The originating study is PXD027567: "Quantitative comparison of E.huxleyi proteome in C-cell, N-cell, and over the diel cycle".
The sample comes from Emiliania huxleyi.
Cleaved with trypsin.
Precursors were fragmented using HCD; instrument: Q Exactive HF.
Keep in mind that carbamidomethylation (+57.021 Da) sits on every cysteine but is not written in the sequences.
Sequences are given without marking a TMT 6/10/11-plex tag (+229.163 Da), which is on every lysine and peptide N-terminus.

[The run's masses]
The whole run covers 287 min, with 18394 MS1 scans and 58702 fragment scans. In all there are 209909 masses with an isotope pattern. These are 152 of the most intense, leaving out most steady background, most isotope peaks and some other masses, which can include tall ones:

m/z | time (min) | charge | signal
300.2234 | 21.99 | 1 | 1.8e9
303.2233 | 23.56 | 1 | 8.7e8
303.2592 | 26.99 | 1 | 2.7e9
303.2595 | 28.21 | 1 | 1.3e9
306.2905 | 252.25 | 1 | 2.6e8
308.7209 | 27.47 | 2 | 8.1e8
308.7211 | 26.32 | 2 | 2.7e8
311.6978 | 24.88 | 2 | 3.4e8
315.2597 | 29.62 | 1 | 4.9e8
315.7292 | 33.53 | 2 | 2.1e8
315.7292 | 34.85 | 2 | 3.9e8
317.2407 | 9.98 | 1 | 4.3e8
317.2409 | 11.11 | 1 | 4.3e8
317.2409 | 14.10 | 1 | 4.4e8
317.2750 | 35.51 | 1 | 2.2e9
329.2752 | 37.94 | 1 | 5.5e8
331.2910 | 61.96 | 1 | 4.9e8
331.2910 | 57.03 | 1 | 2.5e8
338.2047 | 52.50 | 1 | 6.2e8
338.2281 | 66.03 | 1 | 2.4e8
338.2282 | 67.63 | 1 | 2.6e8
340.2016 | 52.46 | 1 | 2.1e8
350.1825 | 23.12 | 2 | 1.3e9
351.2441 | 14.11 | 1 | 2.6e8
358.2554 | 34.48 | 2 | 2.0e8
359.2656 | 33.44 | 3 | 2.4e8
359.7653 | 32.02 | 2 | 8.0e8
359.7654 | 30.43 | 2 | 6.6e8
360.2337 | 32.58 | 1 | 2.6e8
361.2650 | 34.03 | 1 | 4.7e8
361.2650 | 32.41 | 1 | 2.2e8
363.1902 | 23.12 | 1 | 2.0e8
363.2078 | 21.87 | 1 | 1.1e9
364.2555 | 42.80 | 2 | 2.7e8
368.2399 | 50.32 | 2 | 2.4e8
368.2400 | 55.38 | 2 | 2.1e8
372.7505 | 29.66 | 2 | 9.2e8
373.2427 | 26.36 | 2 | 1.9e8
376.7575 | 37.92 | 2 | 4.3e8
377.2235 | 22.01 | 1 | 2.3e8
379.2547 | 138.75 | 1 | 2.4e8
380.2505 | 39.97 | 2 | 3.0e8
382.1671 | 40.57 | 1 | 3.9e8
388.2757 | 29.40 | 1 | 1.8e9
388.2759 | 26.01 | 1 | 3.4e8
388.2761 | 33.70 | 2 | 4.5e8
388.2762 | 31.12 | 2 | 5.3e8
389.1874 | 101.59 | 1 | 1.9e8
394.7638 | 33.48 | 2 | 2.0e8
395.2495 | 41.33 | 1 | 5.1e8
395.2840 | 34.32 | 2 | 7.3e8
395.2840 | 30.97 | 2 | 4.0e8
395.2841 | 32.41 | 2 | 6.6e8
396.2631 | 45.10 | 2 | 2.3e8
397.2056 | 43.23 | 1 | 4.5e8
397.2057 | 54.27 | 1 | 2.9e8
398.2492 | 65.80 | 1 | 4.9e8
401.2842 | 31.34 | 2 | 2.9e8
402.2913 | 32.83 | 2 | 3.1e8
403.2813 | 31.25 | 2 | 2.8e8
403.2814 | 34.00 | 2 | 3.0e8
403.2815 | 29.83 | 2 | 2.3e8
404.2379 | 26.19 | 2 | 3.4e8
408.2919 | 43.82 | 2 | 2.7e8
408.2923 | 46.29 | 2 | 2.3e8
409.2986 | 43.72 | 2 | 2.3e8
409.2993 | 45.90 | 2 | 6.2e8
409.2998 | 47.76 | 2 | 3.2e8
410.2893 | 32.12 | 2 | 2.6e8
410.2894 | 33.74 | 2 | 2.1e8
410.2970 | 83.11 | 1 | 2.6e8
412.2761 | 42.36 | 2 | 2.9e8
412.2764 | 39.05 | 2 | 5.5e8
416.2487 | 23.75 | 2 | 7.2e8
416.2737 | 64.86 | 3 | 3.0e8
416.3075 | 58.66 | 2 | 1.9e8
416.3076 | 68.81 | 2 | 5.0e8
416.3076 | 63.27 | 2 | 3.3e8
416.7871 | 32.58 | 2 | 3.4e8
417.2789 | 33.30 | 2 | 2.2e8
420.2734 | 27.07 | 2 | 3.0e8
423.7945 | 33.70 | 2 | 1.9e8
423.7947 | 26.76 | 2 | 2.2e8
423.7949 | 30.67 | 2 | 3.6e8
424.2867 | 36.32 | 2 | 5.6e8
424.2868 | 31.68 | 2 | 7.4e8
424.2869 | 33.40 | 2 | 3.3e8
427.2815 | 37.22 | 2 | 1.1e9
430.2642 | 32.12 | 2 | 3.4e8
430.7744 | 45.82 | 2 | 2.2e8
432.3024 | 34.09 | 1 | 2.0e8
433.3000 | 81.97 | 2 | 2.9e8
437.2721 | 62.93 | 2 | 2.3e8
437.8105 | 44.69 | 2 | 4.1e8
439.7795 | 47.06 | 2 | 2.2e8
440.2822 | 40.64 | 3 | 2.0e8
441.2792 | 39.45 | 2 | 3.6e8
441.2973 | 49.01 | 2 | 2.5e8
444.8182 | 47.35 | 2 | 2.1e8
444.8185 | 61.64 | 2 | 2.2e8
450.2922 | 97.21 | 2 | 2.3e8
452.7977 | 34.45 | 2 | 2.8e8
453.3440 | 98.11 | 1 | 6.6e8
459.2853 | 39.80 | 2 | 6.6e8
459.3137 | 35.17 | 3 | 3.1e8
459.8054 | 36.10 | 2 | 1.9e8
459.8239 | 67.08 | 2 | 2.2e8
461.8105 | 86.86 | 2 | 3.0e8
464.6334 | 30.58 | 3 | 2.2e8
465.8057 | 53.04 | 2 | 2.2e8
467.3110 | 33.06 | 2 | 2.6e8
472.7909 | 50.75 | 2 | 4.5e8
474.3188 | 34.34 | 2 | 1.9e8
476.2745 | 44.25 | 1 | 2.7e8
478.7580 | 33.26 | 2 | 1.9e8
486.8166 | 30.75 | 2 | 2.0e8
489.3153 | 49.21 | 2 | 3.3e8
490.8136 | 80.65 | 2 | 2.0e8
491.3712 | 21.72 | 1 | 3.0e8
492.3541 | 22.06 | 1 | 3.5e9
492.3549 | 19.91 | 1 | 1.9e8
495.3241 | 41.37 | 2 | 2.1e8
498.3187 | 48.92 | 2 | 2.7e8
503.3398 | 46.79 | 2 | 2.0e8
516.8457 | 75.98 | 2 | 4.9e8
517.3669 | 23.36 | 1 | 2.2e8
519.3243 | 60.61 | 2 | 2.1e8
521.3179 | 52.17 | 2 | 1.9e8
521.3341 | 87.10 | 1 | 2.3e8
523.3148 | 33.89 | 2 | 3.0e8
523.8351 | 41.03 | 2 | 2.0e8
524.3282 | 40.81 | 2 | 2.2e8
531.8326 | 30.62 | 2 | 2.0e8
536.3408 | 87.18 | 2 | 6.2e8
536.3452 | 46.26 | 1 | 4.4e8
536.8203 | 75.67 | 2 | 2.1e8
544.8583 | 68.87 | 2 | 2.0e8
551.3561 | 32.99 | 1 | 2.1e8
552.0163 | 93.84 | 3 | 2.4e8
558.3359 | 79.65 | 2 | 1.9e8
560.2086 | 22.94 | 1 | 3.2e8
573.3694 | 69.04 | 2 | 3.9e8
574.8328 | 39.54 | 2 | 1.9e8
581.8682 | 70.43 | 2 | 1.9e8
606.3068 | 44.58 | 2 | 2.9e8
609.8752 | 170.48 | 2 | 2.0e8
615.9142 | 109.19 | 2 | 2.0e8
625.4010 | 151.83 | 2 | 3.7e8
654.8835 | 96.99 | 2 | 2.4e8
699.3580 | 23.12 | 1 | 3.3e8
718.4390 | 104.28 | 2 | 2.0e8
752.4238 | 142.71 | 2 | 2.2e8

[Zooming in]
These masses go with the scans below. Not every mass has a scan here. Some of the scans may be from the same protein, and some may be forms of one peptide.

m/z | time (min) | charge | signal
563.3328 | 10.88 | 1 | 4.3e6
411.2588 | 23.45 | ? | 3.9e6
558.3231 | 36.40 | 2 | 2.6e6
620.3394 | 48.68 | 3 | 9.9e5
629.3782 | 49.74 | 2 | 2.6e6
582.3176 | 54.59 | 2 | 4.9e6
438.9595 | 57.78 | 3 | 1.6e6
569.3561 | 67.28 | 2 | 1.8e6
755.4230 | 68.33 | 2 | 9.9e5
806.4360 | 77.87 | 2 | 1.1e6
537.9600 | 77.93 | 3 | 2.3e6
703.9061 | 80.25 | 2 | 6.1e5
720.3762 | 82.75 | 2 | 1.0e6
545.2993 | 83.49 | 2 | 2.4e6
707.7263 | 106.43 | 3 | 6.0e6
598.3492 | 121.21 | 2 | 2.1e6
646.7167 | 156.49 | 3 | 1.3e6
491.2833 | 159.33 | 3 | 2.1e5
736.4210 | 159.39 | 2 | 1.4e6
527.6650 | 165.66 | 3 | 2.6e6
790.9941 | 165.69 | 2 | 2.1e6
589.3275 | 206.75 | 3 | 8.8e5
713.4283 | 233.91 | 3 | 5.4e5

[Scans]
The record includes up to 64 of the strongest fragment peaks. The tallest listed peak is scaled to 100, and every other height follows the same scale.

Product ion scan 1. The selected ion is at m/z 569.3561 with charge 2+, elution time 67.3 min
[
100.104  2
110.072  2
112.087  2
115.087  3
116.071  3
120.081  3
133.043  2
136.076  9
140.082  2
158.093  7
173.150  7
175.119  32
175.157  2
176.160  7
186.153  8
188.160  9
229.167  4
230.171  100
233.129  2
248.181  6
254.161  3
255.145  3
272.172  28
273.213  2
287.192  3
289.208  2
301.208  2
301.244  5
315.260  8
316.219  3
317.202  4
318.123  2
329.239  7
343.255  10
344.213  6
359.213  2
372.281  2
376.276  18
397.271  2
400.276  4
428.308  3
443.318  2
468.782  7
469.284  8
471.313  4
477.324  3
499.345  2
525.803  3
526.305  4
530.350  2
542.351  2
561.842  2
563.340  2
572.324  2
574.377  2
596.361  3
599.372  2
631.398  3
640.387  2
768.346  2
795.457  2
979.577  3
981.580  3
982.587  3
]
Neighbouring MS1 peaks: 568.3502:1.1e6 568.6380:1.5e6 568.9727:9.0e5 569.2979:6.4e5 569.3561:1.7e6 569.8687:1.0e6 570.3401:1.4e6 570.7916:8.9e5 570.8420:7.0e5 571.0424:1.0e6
Matched peaks:
y(1): 376.276
y(3): 596.361
y(6): 795.457
b(1): 343.255
b(2): 400.276
b(3): 471.313
b(4): 542.351
b(5): 599.372
a(1): 315.260
a(2): 372.281
a(3): 443.318
Y immonium: 136.076
cleaved tag: 230.171
Proposed sequence: LGAAGYK (confidence 0.98)
Protein: Sulfatase N-terminal domain-containing protein (EMIHUDRAFT_469355, R1EC72)

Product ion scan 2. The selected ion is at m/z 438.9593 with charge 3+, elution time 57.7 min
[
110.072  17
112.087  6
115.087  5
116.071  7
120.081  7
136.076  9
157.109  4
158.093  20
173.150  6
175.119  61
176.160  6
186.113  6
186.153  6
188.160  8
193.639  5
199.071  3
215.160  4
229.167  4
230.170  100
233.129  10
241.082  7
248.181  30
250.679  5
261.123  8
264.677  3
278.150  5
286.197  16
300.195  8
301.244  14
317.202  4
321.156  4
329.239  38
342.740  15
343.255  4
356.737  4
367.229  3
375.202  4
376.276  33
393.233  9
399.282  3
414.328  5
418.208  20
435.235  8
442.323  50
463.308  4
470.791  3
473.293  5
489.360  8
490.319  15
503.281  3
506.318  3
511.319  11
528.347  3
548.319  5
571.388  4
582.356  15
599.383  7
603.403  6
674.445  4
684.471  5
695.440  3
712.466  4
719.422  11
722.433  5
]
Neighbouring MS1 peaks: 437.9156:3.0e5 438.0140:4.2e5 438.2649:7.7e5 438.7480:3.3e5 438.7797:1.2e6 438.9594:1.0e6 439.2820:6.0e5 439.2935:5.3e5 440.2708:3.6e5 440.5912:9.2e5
Matched peaks:
y(1): 376.276
y(2): 490.319
y(3): 603.403
b(1)++: 193.639
b(3): 528.347
b(3)++: 264.677
b(4): 599.383
b(4)++: 300.195
b(5): 712.466
b(5)++: 356.737
y(2)-NH3: 473.293
b(3)-NH3: 511.319
b(4)-NH3: 582.356
b(5)-NH3: 695.440
a(4): 571.388
a(5): 684.471
R-NH3 immonium: 112.087
cleaved tag: 230.170
Proposed sequence: RAAALLNK (confidence 0.99)
Protein: formate--tetrahydrofolate ligase (EMIHUDRAFT_462980, R1F7I3)

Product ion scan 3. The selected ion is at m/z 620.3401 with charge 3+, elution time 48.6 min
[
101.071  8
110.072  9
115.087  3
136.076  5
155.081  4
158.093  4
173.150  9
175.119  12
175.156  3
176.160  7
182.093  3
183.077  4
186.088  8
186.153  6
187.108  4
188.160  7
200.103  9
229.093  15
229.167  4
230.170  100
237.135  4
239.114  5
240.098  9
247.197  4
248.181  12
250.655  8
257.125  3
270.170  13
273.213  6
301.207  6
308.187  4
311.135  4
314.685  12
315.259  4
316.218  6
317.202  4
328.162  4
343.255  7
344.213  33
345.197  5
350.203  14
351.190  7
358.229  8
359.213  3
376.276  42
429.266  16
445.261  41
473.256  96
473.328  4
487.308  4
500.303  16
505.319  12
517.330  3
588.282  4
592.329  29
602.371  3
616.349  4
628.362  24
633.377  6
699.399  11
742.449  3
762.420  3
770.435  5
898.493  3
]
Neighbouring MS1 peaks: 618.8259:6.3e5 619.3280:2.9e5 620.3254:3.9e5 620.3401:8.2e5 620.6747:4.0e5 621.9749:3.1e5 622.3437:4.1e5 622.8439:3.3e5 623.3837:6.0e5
Matched peaks:
y(1): 376.276
y(2): 505.319
y(3): 633.377
y(4): 762.420
b(1): 358.229
b(2): 429.266
b(3): 500.303
b(4): 628.362
b(5): 699.399
b(6): 770.435
b(7): 898.493
y(2)-H2O: 487.308
y(3)-NH3: 616.349
y(3)-H2O++: 308.187
AQQ internal: 328.162
Q immonium: 101.071
cleaved tag: 230.170
Proposed sequence: QAAQAAQQAEQEK (confidence 0.99)
Protein: GYF domain-containing protein (EHUX00137_LOCUS15664, A0A7S3S827)

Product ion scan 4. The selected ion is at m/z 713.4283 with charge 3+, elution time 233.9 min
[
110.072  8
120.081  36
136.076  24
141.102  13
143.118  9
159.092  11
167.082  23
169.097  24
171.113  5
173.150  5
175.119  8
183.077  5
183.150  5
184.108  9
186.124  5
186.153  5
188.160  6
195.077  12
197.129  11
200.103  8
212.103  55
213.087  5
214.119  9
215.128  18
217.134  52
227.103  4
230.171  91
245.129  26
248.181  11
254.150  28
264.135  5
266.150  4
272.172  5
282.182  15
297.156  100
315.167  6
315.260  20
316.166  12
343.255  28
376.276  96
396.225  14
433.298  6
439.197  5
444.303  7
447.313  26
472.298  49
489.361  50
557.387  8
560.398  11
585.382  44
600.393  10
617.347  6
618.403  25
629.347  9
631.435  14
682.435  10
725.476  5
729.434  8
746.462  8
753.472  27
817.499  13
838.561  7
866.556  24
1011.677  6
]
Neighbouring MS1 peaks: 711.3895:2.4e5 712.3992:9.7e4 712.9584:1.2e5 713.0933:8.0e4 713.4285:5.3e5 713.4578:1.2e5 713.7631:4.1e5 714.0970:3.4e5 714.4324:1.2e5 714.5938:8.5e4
Matched peaks:
y(1): 376.276
y(2): 489.361
y(3): 618.403
y(4): 746.462
y(5): 817.499
b(1): 343.255
b(2): 472.298
b(3): 585.382
b(4): 682.435
b(5): 753.472
b(6): 866.556
y(3)-H2O: 600.393
y(4)-NH3: 729.434
a(1): 315.260
a(2): 444.303
a(3): 557.387
a(5): 725.476
a(6): 838.561
LPA internal: 282.182
PFA internal: 316.166
ALPN internal: 396.225
F immonium: 120.081
cleaved tag: 230.171
Proposed sequence: LELPALPNPFAQELK (confidence 0.99)
Protein: Uncharacterized protein (EMIHUDRAFT_440025, R1FYZ8)

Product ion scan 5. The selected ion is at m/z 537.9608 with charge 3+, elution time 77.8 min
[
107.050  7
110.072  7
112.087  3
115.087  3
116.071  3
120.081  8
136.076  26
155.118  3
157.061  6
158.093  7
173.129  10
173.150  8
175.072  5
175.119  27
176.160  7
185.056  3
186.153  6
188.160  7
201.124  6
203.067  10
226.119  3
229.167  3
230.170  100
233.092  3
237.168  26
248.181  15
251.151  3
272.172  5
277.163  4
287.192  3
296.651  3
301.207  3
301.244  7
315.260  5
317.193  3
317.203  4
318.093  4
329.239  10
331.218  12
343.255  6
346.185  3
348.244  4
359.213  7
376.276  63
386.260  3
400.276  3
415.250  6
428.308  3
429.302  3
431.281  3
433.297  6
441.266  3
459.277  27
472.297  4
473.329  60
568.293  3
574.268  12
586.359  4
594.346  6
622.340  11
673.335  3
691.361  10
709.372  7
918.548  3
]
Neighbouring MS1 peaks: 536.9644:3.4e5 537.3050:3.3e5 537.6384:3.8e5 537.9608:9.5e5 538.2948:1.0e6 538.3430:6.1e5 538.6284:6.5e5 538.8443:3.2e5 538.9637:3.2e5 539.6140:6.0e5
Matched peaks:
y(1): 376.276
y(2): 473.329
y(2)++: 237.168
b(1): 331.218
b(2): 459.277
b(3): 622.340
b(4): 709.372
y(8)-H2O++: 568.293
b(2)-H2O: 441.266
b(4)-H2O: 691.361
a(2): 431.281
a(3): 594.346
SL-CO internal: 173.129
SD-CO internal: 175.072
SD-H2O internal: 185.056
SL internal: 201.124
SD internal: 203.067
SDD internal: 318.093
Y immonium: 136.076
cleaved tag: 230.170
Proposed sequence: TQYSLSDDPK (confidence 0.99)
Protein: formate--tetrahydrofolate ligase (EMIHUDRAFT_462980, R1F7I3)

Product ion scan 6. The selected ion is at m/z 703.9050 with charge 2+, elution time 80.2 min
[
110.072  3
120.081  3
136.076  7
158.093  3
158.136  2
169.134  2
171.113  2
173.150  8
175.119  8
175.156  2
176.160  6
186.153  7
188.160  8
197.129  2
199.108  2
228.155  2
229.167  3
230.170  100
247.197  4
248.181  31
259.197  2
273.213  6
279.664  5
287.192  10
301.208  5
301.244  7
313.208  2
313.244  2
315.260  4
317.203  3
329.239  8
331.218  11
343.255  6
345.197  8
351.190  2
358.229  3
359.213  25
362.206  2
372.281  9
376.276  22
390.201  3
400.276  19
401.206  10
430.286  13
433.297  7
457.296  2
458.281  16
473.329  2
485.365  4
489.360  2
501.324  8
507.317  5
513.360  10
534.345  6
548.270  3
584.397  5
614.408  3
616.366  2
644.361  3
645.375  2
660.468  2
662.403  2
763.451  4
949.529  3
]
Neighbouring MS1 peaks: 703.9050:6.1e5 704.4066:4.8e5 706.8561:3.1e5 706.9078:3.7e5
Matched peaks:
y(1): 376.276
y(2): 433.297
y(3): 534.345
y(4): 662.403
y(5): 763.451
y(6): 949.529
b(1): 359.213
b(2): 458.281
b(3): 644.361
y(4)-NH3: 645.375
a(1): 331.218
a(2): 430.286
a(3): 616.366
cleaved tag: 230.170
Proposed sequence: EVWTQTGK (confidence 0.99)
Protein: NAD(P)-binding domain-containing protein (EMIHUDRAFT_444124, R1CKG9)

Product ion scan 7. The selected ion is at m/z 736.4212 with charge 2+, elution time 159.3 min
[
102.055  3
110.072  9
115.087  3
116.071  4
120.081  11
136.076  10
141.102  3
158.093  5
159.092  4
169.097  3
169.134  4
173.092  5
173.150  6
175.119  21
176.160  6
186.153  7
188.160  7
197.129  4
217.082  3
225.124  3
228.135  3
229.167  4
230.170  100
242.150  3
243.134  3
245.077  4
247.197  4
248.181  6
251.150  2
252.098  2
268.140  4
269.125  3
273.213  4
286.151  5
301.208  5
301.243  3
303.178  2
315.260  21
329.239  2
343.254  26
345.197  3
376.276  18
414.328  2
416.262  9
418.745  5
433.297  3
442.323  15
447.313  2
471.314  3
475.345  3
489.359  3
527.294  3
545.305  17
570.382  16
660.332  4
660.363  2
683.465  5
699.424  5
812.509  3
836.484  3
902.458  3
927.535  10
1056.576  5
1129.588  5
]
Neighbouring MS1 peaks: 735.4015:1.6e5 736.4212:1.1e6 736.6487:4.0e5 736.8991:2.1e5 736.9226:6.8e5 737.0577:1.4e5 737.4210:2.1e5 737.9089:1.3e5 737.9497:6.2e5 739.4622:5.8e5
Matched peaks:
y(1): 175.119
y(2): 303.178
y(3): 416.262
y(4): 545.305
y(5): 660.332
y(7): 902.458
y(9): 1129.588
b(1): 343.254
b(2): 442.323
b(3): 570.382
b(4): 683.465
b(5): 812.509
b(6): 927.535
b(7): 1056.576
y(1)-NH3: 158.093
y(2)-NH3: 286.151
y(4)-H2O: 527.294
a(1): 315.260
a(2): 414.328
E immonium: 102.055
cleaved tag: 230.170
Proposed sequence: IVQLEDELQR (confidence 0.99)
Protein: HTH myb-type domain-containing protein (EHUX00137_LOCUS25279, A0A7S3SQW7)

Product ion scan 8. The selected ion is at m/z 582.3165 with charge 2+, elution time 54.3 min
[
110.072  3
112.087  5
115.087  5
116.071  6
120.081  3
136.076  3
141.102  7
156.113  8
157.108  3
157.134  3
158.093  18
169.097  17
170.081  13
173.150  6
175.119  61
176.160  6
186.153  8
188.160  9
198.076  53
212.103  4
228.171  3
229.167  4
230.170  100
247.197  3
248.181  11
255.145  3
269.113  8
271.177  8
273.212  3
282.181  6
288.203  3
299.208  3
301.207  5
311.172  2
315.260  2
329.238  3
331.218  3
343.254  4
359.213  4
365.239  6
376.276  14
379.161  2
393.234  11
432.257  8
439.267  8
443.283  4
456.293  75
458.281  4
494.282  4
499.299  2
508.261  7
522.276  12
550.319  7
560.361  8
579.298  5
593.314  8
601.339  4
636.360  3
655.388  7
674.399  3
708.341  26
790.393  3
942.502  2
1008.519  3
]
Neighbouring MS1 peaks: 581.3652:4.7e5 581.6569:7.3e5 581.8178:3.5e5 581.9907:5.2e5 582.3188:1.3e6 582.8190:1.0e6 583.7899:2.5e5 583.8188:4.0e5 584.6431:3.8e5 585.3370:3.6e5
Matched peaks:
y(1): 175.119
y(2): 288.203
y(4): 456.293
b(1): 393.234
b(2): 522.276
b(3): 593.314
b(4): 708.341
y(1)-H2O: 157.108
y(1)-NH3: 158.093
y(2)-NH3: 271.177
y(4)-NH3: 439.267
a(1): 365.239
a(2): 494.282
PAL internal: 282.181
R-NH3 immonium: 112.087
Y immonium: 136.076
cleaved tag: 230.170
Proposed sequence: YEADPALR (confidence 0.85)
Protein: formate--tetrahydrofolate ligase (EMIHUDRAFT_462980, R1F7I3)

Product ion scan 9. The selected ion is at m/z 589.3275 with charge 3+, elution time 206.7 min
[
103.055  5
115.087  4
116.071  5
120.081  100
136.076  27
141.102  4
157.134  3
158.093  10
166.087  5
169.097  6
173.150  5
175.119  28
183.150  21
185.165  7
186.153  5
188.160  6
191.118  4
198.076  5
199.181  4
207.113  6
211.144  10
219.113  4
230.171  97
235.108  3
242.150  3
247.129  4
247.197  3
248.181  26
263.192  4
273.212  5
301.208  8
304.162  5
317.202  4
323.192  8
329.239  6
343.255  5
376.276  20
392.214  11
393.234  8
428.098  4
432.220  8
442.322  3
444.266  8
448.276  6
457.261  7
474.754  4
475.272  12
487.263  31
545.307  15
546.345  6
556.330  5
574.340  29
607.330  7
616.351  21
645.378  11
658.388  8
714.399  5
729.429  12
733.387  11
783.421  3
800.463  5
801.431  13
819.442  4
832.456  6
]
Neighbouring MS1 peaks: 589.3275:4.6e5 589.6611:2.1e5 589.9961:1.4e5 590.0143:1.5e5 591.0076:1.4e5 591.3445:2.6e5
Matched peaks:
y(1): 175.119
y(2): 304.162
y(3): 432.220
y(4): 545.307
y(5): 658.388
y(6): 729.429
y(7): 800.463
y(14)++: 733.387
b(1): 301.208
b(3): 475.272
b(4): 574.340
b(5): 645.378
b(7): 819.442
y(1)-NH3: 158.093
b(3)-H2O: 457.261
b(4)-H2O: 556.330
b(6)-H2O: 714.399
b(7)-H2O: 801.431
a(1): 273.212
a(4): 546.345
FA-CO internal: 191.118
SF-CO internal: 207.113
FA internal: 219.113
SF internal: 235.108
LQ internal: 242.150
F immonium: 120.081
cleaved tag: 230.171
Proposed sequence: ASSVASSFAALLQER (confidence 0.99)
Protein: Uncharacterized protein (EMIHUDRAFT_446504, R1BA34)

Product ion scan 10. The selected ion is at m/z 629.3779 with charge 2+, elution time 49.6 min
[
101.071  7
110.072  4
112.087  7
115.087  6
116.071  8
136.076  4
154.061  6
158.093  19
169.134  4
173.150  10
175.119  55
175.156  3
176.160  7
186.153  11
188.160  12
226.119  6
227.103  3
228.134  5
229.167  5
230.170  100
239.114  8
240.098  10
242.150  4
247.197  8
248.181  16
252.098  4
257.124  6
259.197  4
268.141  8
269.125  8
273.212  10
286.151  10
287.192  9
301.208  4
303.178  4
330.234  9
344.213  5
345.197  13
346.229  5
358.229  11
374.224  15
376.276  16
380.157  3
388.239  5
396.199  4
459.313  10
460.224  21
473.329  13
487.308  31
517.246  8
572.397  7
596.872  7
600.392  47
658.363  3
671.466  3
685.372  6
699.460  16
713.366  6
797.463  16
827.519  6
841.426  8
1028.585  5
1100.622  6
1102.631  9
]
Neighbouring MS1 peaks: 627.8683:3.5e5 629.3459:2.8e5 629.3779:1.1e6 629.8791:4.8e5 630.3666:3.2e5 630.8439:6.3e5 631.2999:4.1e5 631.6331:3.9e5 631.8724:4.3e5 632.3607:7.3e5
Matched peaks:
y(1): 175.119
y(2): 303.178
y(5): 658.363
b(1): 287.192
b(2): 374.224
b(3): 487.308
b(4): 600.392
b(5): 699.460
b(6): 827.519
y(1)-NH3: 158.093
y(2)-NH3: 286.151
a(1): 259.197
a(2): 346.229
a(3): 459.313
a(4): 572.397
a(5): 671.466
Q immonium: 101.071
R-NH3 immonium: 112.087
cleaved tag: 230.170
Proposed sequence: GSLLVQQQR (confidence 0.99)
Protein: HTH myb-type domain-containing protein (EHUX00137_LOCUS25279, A0A7S3SQW7)

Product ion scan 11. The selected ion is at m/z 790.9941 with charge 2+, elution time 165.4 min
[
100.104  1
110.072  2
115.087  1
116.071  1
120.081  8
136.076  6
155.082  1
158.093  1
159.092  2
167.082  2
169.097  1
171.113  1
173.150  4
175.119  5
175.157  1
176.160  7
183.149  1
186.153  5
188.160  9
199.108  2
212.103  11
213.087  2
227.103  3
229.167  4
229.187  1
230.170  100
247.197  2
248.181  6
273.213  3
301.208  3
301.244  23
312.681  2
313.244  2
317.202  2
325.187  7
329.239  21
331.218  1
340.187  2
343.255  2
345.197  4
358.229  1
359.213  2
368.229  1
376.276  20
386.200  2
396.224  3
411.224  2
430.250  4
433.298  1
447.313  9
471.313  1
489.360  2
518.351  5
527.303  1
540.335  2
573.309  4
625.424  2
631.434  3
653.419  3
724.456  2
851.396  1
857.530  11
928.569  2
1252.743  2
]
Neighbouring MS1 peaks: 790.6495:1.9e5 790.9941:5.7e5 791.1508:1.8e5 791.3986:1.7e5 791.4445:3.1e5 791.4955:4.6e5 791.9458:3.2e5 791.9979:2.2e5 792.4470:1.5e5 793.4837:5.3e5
Matched peaks:
y(1): 376.276
y(2): 447.313
y(3): 518.351
y(4): 631.434
y(6): 857.530
y(7): 928.569
y(10): 1252.743
b(1): 329.239
b(3): 540.335
b(4): 653.419
b(5): 724.456
a(1): 301.244
a(4): 625.424
PNL internal: 325.187
PEL internal: 340.187
PNLA internal: 396.224
LAPE internal: 411.224
cleaved tag: 230.170
Proposed sequence: VPNLAPELAAK (confidence 0.99)
Protein: Uncharacterized protein (EHUX00137_LOCUS11438, A0A7S3W6U5)

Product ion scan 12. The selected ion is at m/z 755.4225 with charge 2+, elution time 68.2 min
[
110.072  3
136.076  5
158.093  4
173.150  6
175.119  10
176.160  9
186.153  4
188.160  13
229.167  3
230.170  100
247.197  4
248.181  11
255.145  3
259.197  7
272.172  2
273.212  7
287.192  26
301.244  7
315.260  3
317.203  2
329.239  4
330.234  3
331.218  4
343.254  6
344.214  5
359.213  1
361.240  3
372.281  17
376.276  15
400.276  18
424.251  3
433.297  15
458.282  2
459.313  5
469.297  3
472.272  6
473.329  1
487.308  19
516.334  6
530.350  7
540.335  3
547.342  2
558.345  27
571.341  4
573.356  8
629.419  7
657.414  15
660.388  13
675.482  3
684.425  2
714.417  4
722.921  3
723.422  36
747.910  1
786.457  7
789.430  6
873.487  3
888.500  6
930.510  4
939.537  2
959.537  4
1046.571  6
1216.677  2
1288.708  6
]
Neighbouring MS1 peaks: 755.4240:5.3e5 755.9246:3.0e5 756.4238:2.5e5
Matched peaks:
y(1): 376.276
y(2): 433.297
b(1): 287.192
b(2): 400.276
b(3): 487.308
b(4): 558.345
b(5): 657.414
b(6): 786.457
b(7): 873.487
b(8): 930.510
y(3)-CH4SO: 516.334
y(4)-CH4SO: 573.356
y(5)-CH4SO: 660.388
y(6)-CH4SO: 789.430
y(7)-CH4SO: 888.500
y(8)-CH4SO: 959.537
y(9)-CH4SO: 1046.571
b(3)-H2O: 469.297
b(4)-H2O: 540.335
a(1): 259.197
a(2): 372.281
a(3): 459.313
a(4): 530.350
a(5): 629.419
precursor-CH4SO++: 723.422
cleaved tag: 230.170
Proposed sequence: GLSAVESGM[+15.9949]GK (confidence 0.99)
Protein: Uncharacterized protein (EHUX00137_LOCUS11438, A0A7S3W6U5)

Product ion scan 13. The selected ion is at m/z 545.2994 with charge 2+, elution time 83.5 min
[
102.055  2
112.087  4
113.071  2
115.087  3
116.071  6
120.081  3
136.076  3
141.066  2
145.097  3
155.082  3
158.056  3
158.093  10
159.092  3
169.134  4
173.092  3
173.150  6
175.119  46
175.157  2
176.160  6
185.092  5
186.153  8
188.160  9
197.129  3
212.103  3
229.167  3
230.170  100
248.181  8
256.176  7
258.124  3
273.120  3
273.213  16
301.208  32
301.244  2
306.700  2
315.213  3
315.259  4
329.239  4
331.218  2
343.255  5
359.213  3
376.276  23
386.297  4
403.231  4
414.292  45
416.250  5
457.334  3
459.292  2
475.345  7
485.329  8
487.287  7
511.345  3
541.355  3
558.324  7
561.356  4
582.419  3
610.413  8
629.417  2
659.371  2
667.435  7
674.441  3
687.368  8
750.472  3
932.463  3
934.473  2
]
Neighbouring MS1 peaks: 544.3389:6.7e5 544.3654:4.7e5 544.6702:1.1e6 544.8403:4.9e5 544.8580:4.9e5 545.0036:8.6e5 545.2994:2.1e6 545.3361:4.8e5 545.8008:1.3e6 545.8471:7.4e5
Matched peaks: no assignments
Proposed sequence: no reliable match

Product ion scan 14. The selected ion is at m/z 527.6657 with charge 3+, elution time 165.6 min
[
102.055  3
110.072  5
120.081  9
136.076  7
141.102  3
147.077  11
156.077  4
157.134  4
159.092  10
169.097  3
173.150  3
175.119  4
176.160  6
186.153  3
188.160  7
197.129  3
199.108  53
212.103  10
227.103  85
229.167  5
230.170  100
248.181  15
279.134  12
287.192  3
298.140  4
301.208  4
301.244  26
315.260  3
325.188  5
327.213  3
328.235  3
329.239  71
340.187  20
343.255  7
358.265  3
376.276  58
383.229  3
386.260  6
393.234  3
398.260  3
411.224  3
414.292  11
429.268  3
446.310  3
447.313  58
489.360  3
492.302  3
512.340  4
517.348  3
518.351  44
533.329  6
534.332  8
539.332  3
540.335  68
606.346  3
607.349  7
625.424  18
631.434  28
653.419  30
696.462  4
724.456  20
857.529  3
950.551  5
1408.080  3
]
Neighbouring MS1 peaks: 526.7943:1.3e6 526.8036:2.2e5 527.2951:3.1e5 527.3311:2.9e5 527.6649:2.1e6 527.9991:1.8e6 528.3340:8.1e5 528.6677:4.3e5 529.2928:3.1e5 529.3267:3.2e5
Same neutral mass as scan 11, at another charge and at about the same time. Recurring here: that scan's b(3), b(4), b(5), y(1), y(2), y(3), y(4) and y(6).
Matched peaks:
y(1): 376.276
y(2): 447.313
y(3): 518.351
y(4): 631.434
y(6): 857.529
y(6)++: 429.268
b(1): 329.239
b(3): 540.335
b(4): 653.419
b(5): 724.456
b(7): 950.551
y(1)-H2O: 358.265
a(1): 301.244
a(3): 512.340
a(4): 625.424
a(5): 696.462
AP-CO internal: 141.102
AP internal: 169.097
PE-CO internal: 199.108
PN internal: 212.103
PE internal: 227.103
APE internal: 298.140
PNL internal: 325.188
PEL internal: 340.187
LAPE internal: 411.224
E immonium: 102.055
cleaved tag: 230.170
Proposed sequence: VPNLAPELAAK (confidence 0.99)
Protein: Uncharacterized protein (EHUX00137_LOCUS11438, A0A7S3W6U5)

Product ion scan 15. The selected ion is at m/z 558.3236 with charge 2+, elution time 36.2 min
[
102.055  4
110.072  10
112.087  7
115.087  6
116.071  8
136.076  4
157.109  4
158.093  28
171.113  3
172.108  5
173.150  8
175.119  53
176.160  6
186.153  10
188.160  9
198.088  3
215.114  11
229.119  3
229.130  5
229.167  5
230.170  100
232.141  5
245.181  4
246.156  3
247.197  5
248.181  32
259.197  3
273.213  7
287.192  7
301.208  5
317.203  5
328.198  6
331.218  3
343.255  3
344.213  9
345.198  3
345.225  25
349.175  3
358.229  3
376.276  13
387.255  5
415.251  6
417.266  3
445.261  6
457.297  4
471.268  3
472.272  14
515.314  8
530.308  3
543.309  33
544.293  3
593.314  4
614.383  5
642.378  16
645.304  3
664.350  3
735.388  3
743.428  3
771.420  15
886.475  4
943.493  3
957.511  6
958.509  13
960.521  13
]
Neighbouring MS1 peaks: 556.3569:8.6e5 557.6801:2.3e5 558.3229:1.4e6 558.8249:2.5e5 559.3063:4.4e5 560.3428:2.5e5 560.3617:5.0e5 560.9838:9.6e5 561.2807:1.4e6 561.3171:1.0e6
Matched peaks:
y(1): 175.119
y(2): 232.141
y(3): 345.225
b(1): 287.192
b(2): 344.213
b(3): 415.251
b(4): 472.272
b(5): 543.309
b(6): 642.378
b(7): 771.420
y(1)-H2O: 157.109
y(1)-NH3: 158.093
y(2)-NH3: 215.114
y(3)-NH3: 328.198
a(1): 259.197
a(3): 387.255
a(5): 515.314
a(6): 614.383
a(7): 743.428
E immonium: 102.055
R-NH3 immonium: 112.087
cleaved tag: 230.170
Proposed sequence: GGAGAVELGR (confidence 0.99)
Protein: formate--tetrahydrofolate ligase (EMIHUDRAFT_462980, R1F7I3)

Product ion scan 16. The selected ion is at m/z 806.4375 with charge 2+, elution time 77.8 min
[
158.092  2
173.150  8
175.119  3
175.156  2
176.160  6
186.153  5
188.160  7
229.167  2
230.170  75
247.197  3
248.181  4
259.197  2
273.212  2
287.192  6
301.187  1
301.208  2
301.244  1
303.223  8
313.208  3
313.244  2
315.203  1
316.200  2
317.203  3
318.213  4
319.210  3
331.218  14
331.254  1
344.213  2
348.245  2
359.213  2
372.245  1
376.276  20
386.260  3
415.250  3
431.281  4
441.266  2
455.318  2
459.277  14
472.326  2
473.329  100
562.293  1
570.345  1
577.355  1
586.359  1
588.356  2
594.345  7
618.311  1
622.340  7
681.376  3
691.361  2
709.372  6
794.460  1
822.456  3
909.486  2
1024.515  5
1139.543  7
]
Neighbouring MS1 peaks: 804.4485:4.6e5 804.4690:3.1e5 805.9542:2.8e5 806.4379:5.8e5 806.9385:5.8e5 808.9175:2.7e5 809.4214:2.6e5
Same neutral mass as scan 5, at another charge and at about the same time. Shared peaks include that scan's b(1), b(2), b(3), b(4), y(1) and y(2).
Matched peaks:
y(1): 376.276
y(2): 473.329
y(3): 588.356
b(1): 331.218
b(2): 459.277
b(3): 622.340
b(4): 709.372
b(5): 822.456
b(6): 909.486
b(7): 1024.515
b(8): 1139.543
y(2)-H2O: 455.318
y(3)-H2O: 570.345
b(2)-H2O: 441.266
b(4)-H2O: 691.361
a(1): 303.223
a(2): 431.281
a(3): 594.345
a(4): 681.376
a(5): 794.460
cleaved tag: 230.170
Proposed sequence: TQYSLSDDPK (confidence 0.99)
Protein: formate--tetrahydrofolate ligase (EMIHUDRAFT_462980, R1F7I3)

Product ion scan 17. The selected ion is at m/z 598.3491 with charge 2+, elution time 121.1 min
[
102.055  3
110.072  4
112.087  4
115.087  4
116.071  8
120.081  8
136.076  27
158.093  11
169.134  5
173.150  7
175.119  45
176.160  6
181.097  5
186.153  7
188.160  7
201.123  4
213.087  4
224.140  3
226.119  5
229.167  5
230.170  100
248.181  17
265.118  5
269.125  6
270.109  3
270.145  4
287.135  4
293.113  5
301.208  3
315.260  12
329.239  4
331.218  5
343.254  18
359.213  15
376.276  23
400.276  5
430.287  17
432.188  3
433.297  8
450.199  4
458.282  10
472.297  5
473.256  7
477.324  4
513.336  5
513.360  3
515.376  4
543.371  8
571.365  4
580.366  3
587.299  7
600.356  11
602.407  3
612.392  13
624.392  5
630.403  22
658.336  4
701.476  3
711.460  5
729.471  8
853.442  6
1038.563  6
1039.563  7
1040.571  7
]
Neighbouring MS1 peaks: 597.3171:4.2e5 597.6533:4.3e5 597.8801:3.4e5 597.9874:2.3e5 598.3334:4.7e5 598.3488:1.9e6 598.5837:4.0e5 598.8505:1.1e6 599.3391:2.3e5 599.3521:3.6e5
Matched peaks:
y(1): 175.119
y(7): 853.442
b(1): 343.254
b(2): 430.287
b(3): 543.371
b(4): 630.403
b(5): 729.471
y(1)-NH3: 158.093
y(2)-NH3: 287.135
y(3)-NH3: 450.199
b(4)-H2O: 612.392
b(5)-H2O: 711.460
a(1): 315.260
a(3): 515.376
a(4): 602.407
a(5): 701.476
E immonium: 102.055
R-NH3 immonium: 112.087
Y immonium: 136.076
cleaved tag: 230.170
Proposed sequence: LSLSVYER (confidence 0.99)
Protein: formate--tetrahydrofolate ligase (EMIHUDRAFT_462980, R1F7I3)

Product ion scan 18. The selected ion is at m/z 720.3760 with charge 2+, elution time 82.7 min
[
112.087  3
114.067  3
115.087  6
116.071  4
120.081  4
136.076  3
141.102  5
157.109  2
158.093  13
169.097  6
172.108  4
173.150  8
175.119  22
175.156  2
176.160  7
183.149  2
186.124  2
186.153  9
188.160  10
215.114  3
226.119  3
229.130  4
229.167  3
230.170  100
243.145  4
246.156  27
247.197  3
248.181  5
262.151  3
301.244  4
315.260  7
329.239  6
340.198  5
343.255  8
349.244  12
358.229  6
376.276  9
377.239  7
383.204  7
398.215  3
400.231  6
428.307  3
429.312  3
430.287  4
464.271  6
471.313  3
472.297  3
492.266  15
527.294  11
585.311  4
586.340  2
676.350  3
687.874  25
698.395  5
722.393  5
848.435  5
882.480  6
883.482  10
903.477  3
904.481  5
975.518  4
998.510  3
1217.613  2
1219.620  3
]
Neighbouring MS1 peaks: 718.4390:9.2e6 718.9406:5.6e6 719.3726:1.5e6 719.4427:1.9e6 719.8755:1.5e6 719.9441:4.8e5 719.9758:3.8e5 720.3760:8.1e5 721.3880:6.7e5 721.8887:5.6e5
Matched peaks:
y(1): 175.119
y(2): 246.156
b(1): 343.255
b(2): 430.287
b(4): 722.393
y(1)-H2O: 157.109
y(1)-NH3: 158.093
y(2)-NH3: 229.130
a(1): 315.260
R-NH3 immonium: 112.087
Y immonium: 136.076
cleaved tag: 230.170
Proposed sequence: LSYEVGAEDAR at M+1 (confidence 0.99)
Protein: NAD(P)-binding domain-containing protein (EMIHUDRAFT_444124, R1CKG9)

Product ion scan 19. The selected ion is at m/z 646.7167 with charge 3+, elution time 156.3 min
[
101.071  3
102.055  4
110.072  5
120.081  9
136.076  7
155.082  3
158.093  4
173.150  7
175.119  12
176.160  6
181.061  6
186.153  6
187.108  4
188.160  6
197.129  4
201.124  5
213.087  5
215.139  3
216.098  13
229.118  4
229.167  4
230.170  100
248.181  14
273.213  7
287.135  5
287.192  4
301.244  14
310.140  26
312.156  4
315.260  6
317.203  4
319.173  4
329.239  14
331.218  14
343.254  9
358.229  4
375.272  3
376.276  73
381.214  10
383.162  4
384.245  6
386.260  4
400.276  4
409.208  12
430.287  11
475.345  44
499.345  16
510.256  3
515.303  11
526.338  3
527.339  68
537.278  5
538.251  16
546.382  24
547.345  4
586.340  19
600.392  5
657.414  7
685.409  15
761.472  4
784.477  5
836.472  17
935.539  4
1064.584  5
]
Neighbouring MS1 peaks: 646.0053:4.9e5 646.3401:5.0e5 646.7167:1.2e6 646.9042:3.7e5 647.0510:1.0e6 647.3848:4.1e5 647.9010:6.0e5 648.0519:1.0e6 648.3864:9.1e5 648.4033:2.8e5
Matched peaks:
y(1): 376.276
y(2): 475.345
y(3): 546.382
y(5): 761.472
b(1): 331.218
b(3): 527.339
b(6): 836.472
b(7): 935.539
b(8): 1064.584
y(4)-NH3: 657.414
a(2): 400.276
a(3): 499.345
SQA internal: 287.135
PPD internal: 310.140
PDV internal: 312.156
VPPD internal: 409.208
PPDVE internal: 538.251
Q immonium: 101.071
E immonium: 102.055
cleaved tag: 230.170
Proposed sequence: TPVPPDVEISQAVK (confidence 0.99)
Protein: formate--tetrahydrofolate ligase (EMIHUDRAFT_462980, R1F7I3)

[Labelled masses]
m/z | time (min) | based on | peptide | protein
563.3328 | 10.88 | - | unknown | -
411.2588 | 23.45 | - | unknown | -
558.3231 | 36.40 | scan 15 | GGAGAVELGR | formate--tetrahydrofolate ligase (R1F7I3)
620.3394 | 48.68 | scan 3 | QAAQAAQQAEQEK | GYF domain-containing protein (A0A7S3S827)
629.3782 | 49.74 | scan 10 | GSLLVQQQR | HTH myb-type domain-containing protein (A0A7S3SQW7)
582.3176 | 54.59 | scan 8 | YEADPALR | formate--tetrahydrofolate ligase (R1F7I3)
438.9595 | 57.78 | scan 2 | RAAALLNK | formate--tetrahydrofolate ligase (R1F7I3)
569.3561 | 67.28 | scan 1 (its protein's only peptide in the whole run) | LGAAGYK | Sulfatase N-terminal domain-containing protein (R1EC72) (rests on one peptide)
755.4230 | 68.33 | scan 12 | GLSAVESGM[+15.9949]GK | Uncharacterized protein (A0A7S3W6U5)
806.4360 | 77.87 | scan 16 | TQYSLSDDPK | formate--tetrahydrofolate ligase (R1F7I3)
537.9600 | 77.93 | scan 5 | TQYSLSDDPK | formate--tetrahydrofolate ligase (R1F7I3)
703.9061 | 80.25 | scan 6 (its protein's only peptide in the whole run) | EVWTQTGK | NAD(P)-binding domain-containing protein (R1CKG9) (rests on one peptide)
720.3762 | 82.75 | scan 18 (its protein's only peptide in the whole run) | LSYEVGAEDAR at M+1 | NAD(P)-binding domain-containing protein (R1CKG9) (rests on one peptide)
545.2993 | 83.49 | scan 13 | unknown | -
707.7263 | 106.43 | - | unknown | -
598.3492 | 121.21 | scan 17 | LSLSVYER | formate--tetrahydrofolate ligase (R1F7I3)
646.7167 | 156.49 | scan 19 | TPVPPDVEISQAVK | formate--tetrahydrofolate ligase (R1F7I3)
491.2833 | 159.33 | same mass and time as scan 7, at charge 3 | IVQLEDELQR | HTH myb-type domain-containing protein (A0A7S3SQW7)
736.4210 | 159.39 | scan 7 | IVQLEDELQR | HTH myb-type domain-containing protein (A0A7S3SQW7)
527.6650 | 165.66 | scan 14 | VPNLAPELAAK | Uncharacterized protein (A0A7S3W6U5)
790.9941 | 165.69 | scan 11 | VPNLAPELAAK | Uncharacterized protein (A0A7S3W6U5)
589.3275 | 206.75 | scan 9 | ASSVASSFAALLQER | Uncharacterized protein (R1BA34)
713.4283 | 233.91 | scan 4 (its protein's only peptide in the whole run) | LELPALPNPFAQELK | Uncharacterized protein (R1FYZ8) (rests on one peptide)

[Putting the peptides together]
- Scans 2, 5, 8, 15, 16, 17 and 19: 6 peptides of formate--tetrahydrofolate ligase (EMIHUDRAFT_462980, R1F7I3). These scans cover residues 29-36, 41-54, 83-90, 275-284, 339-346 and 355-364 of its 425 residues.
- Scans 6 and 18: 2 peptides of NAD(P)-binding domain-containing protein (EMIHUDRAFT_444124, R1CKG9). These scans cover residues 70-80 and 390-397 of its 411 residues.
- Scans 7 and 10: 2 peptides of HTH myb-type domain-containing protein (EHUX00137_LOCUS25279, A0A7S3SQW7). These scans cover residues 164-172 and 174-183 of its 405 residues.
- Scans 11, 12 and 14: 2 peptides of Uncharacterized protein (EHUX00137_LOCUS11438, A0A7S3W6U5). These scans cover residues 177-187 and 215-225 of its 299 residues.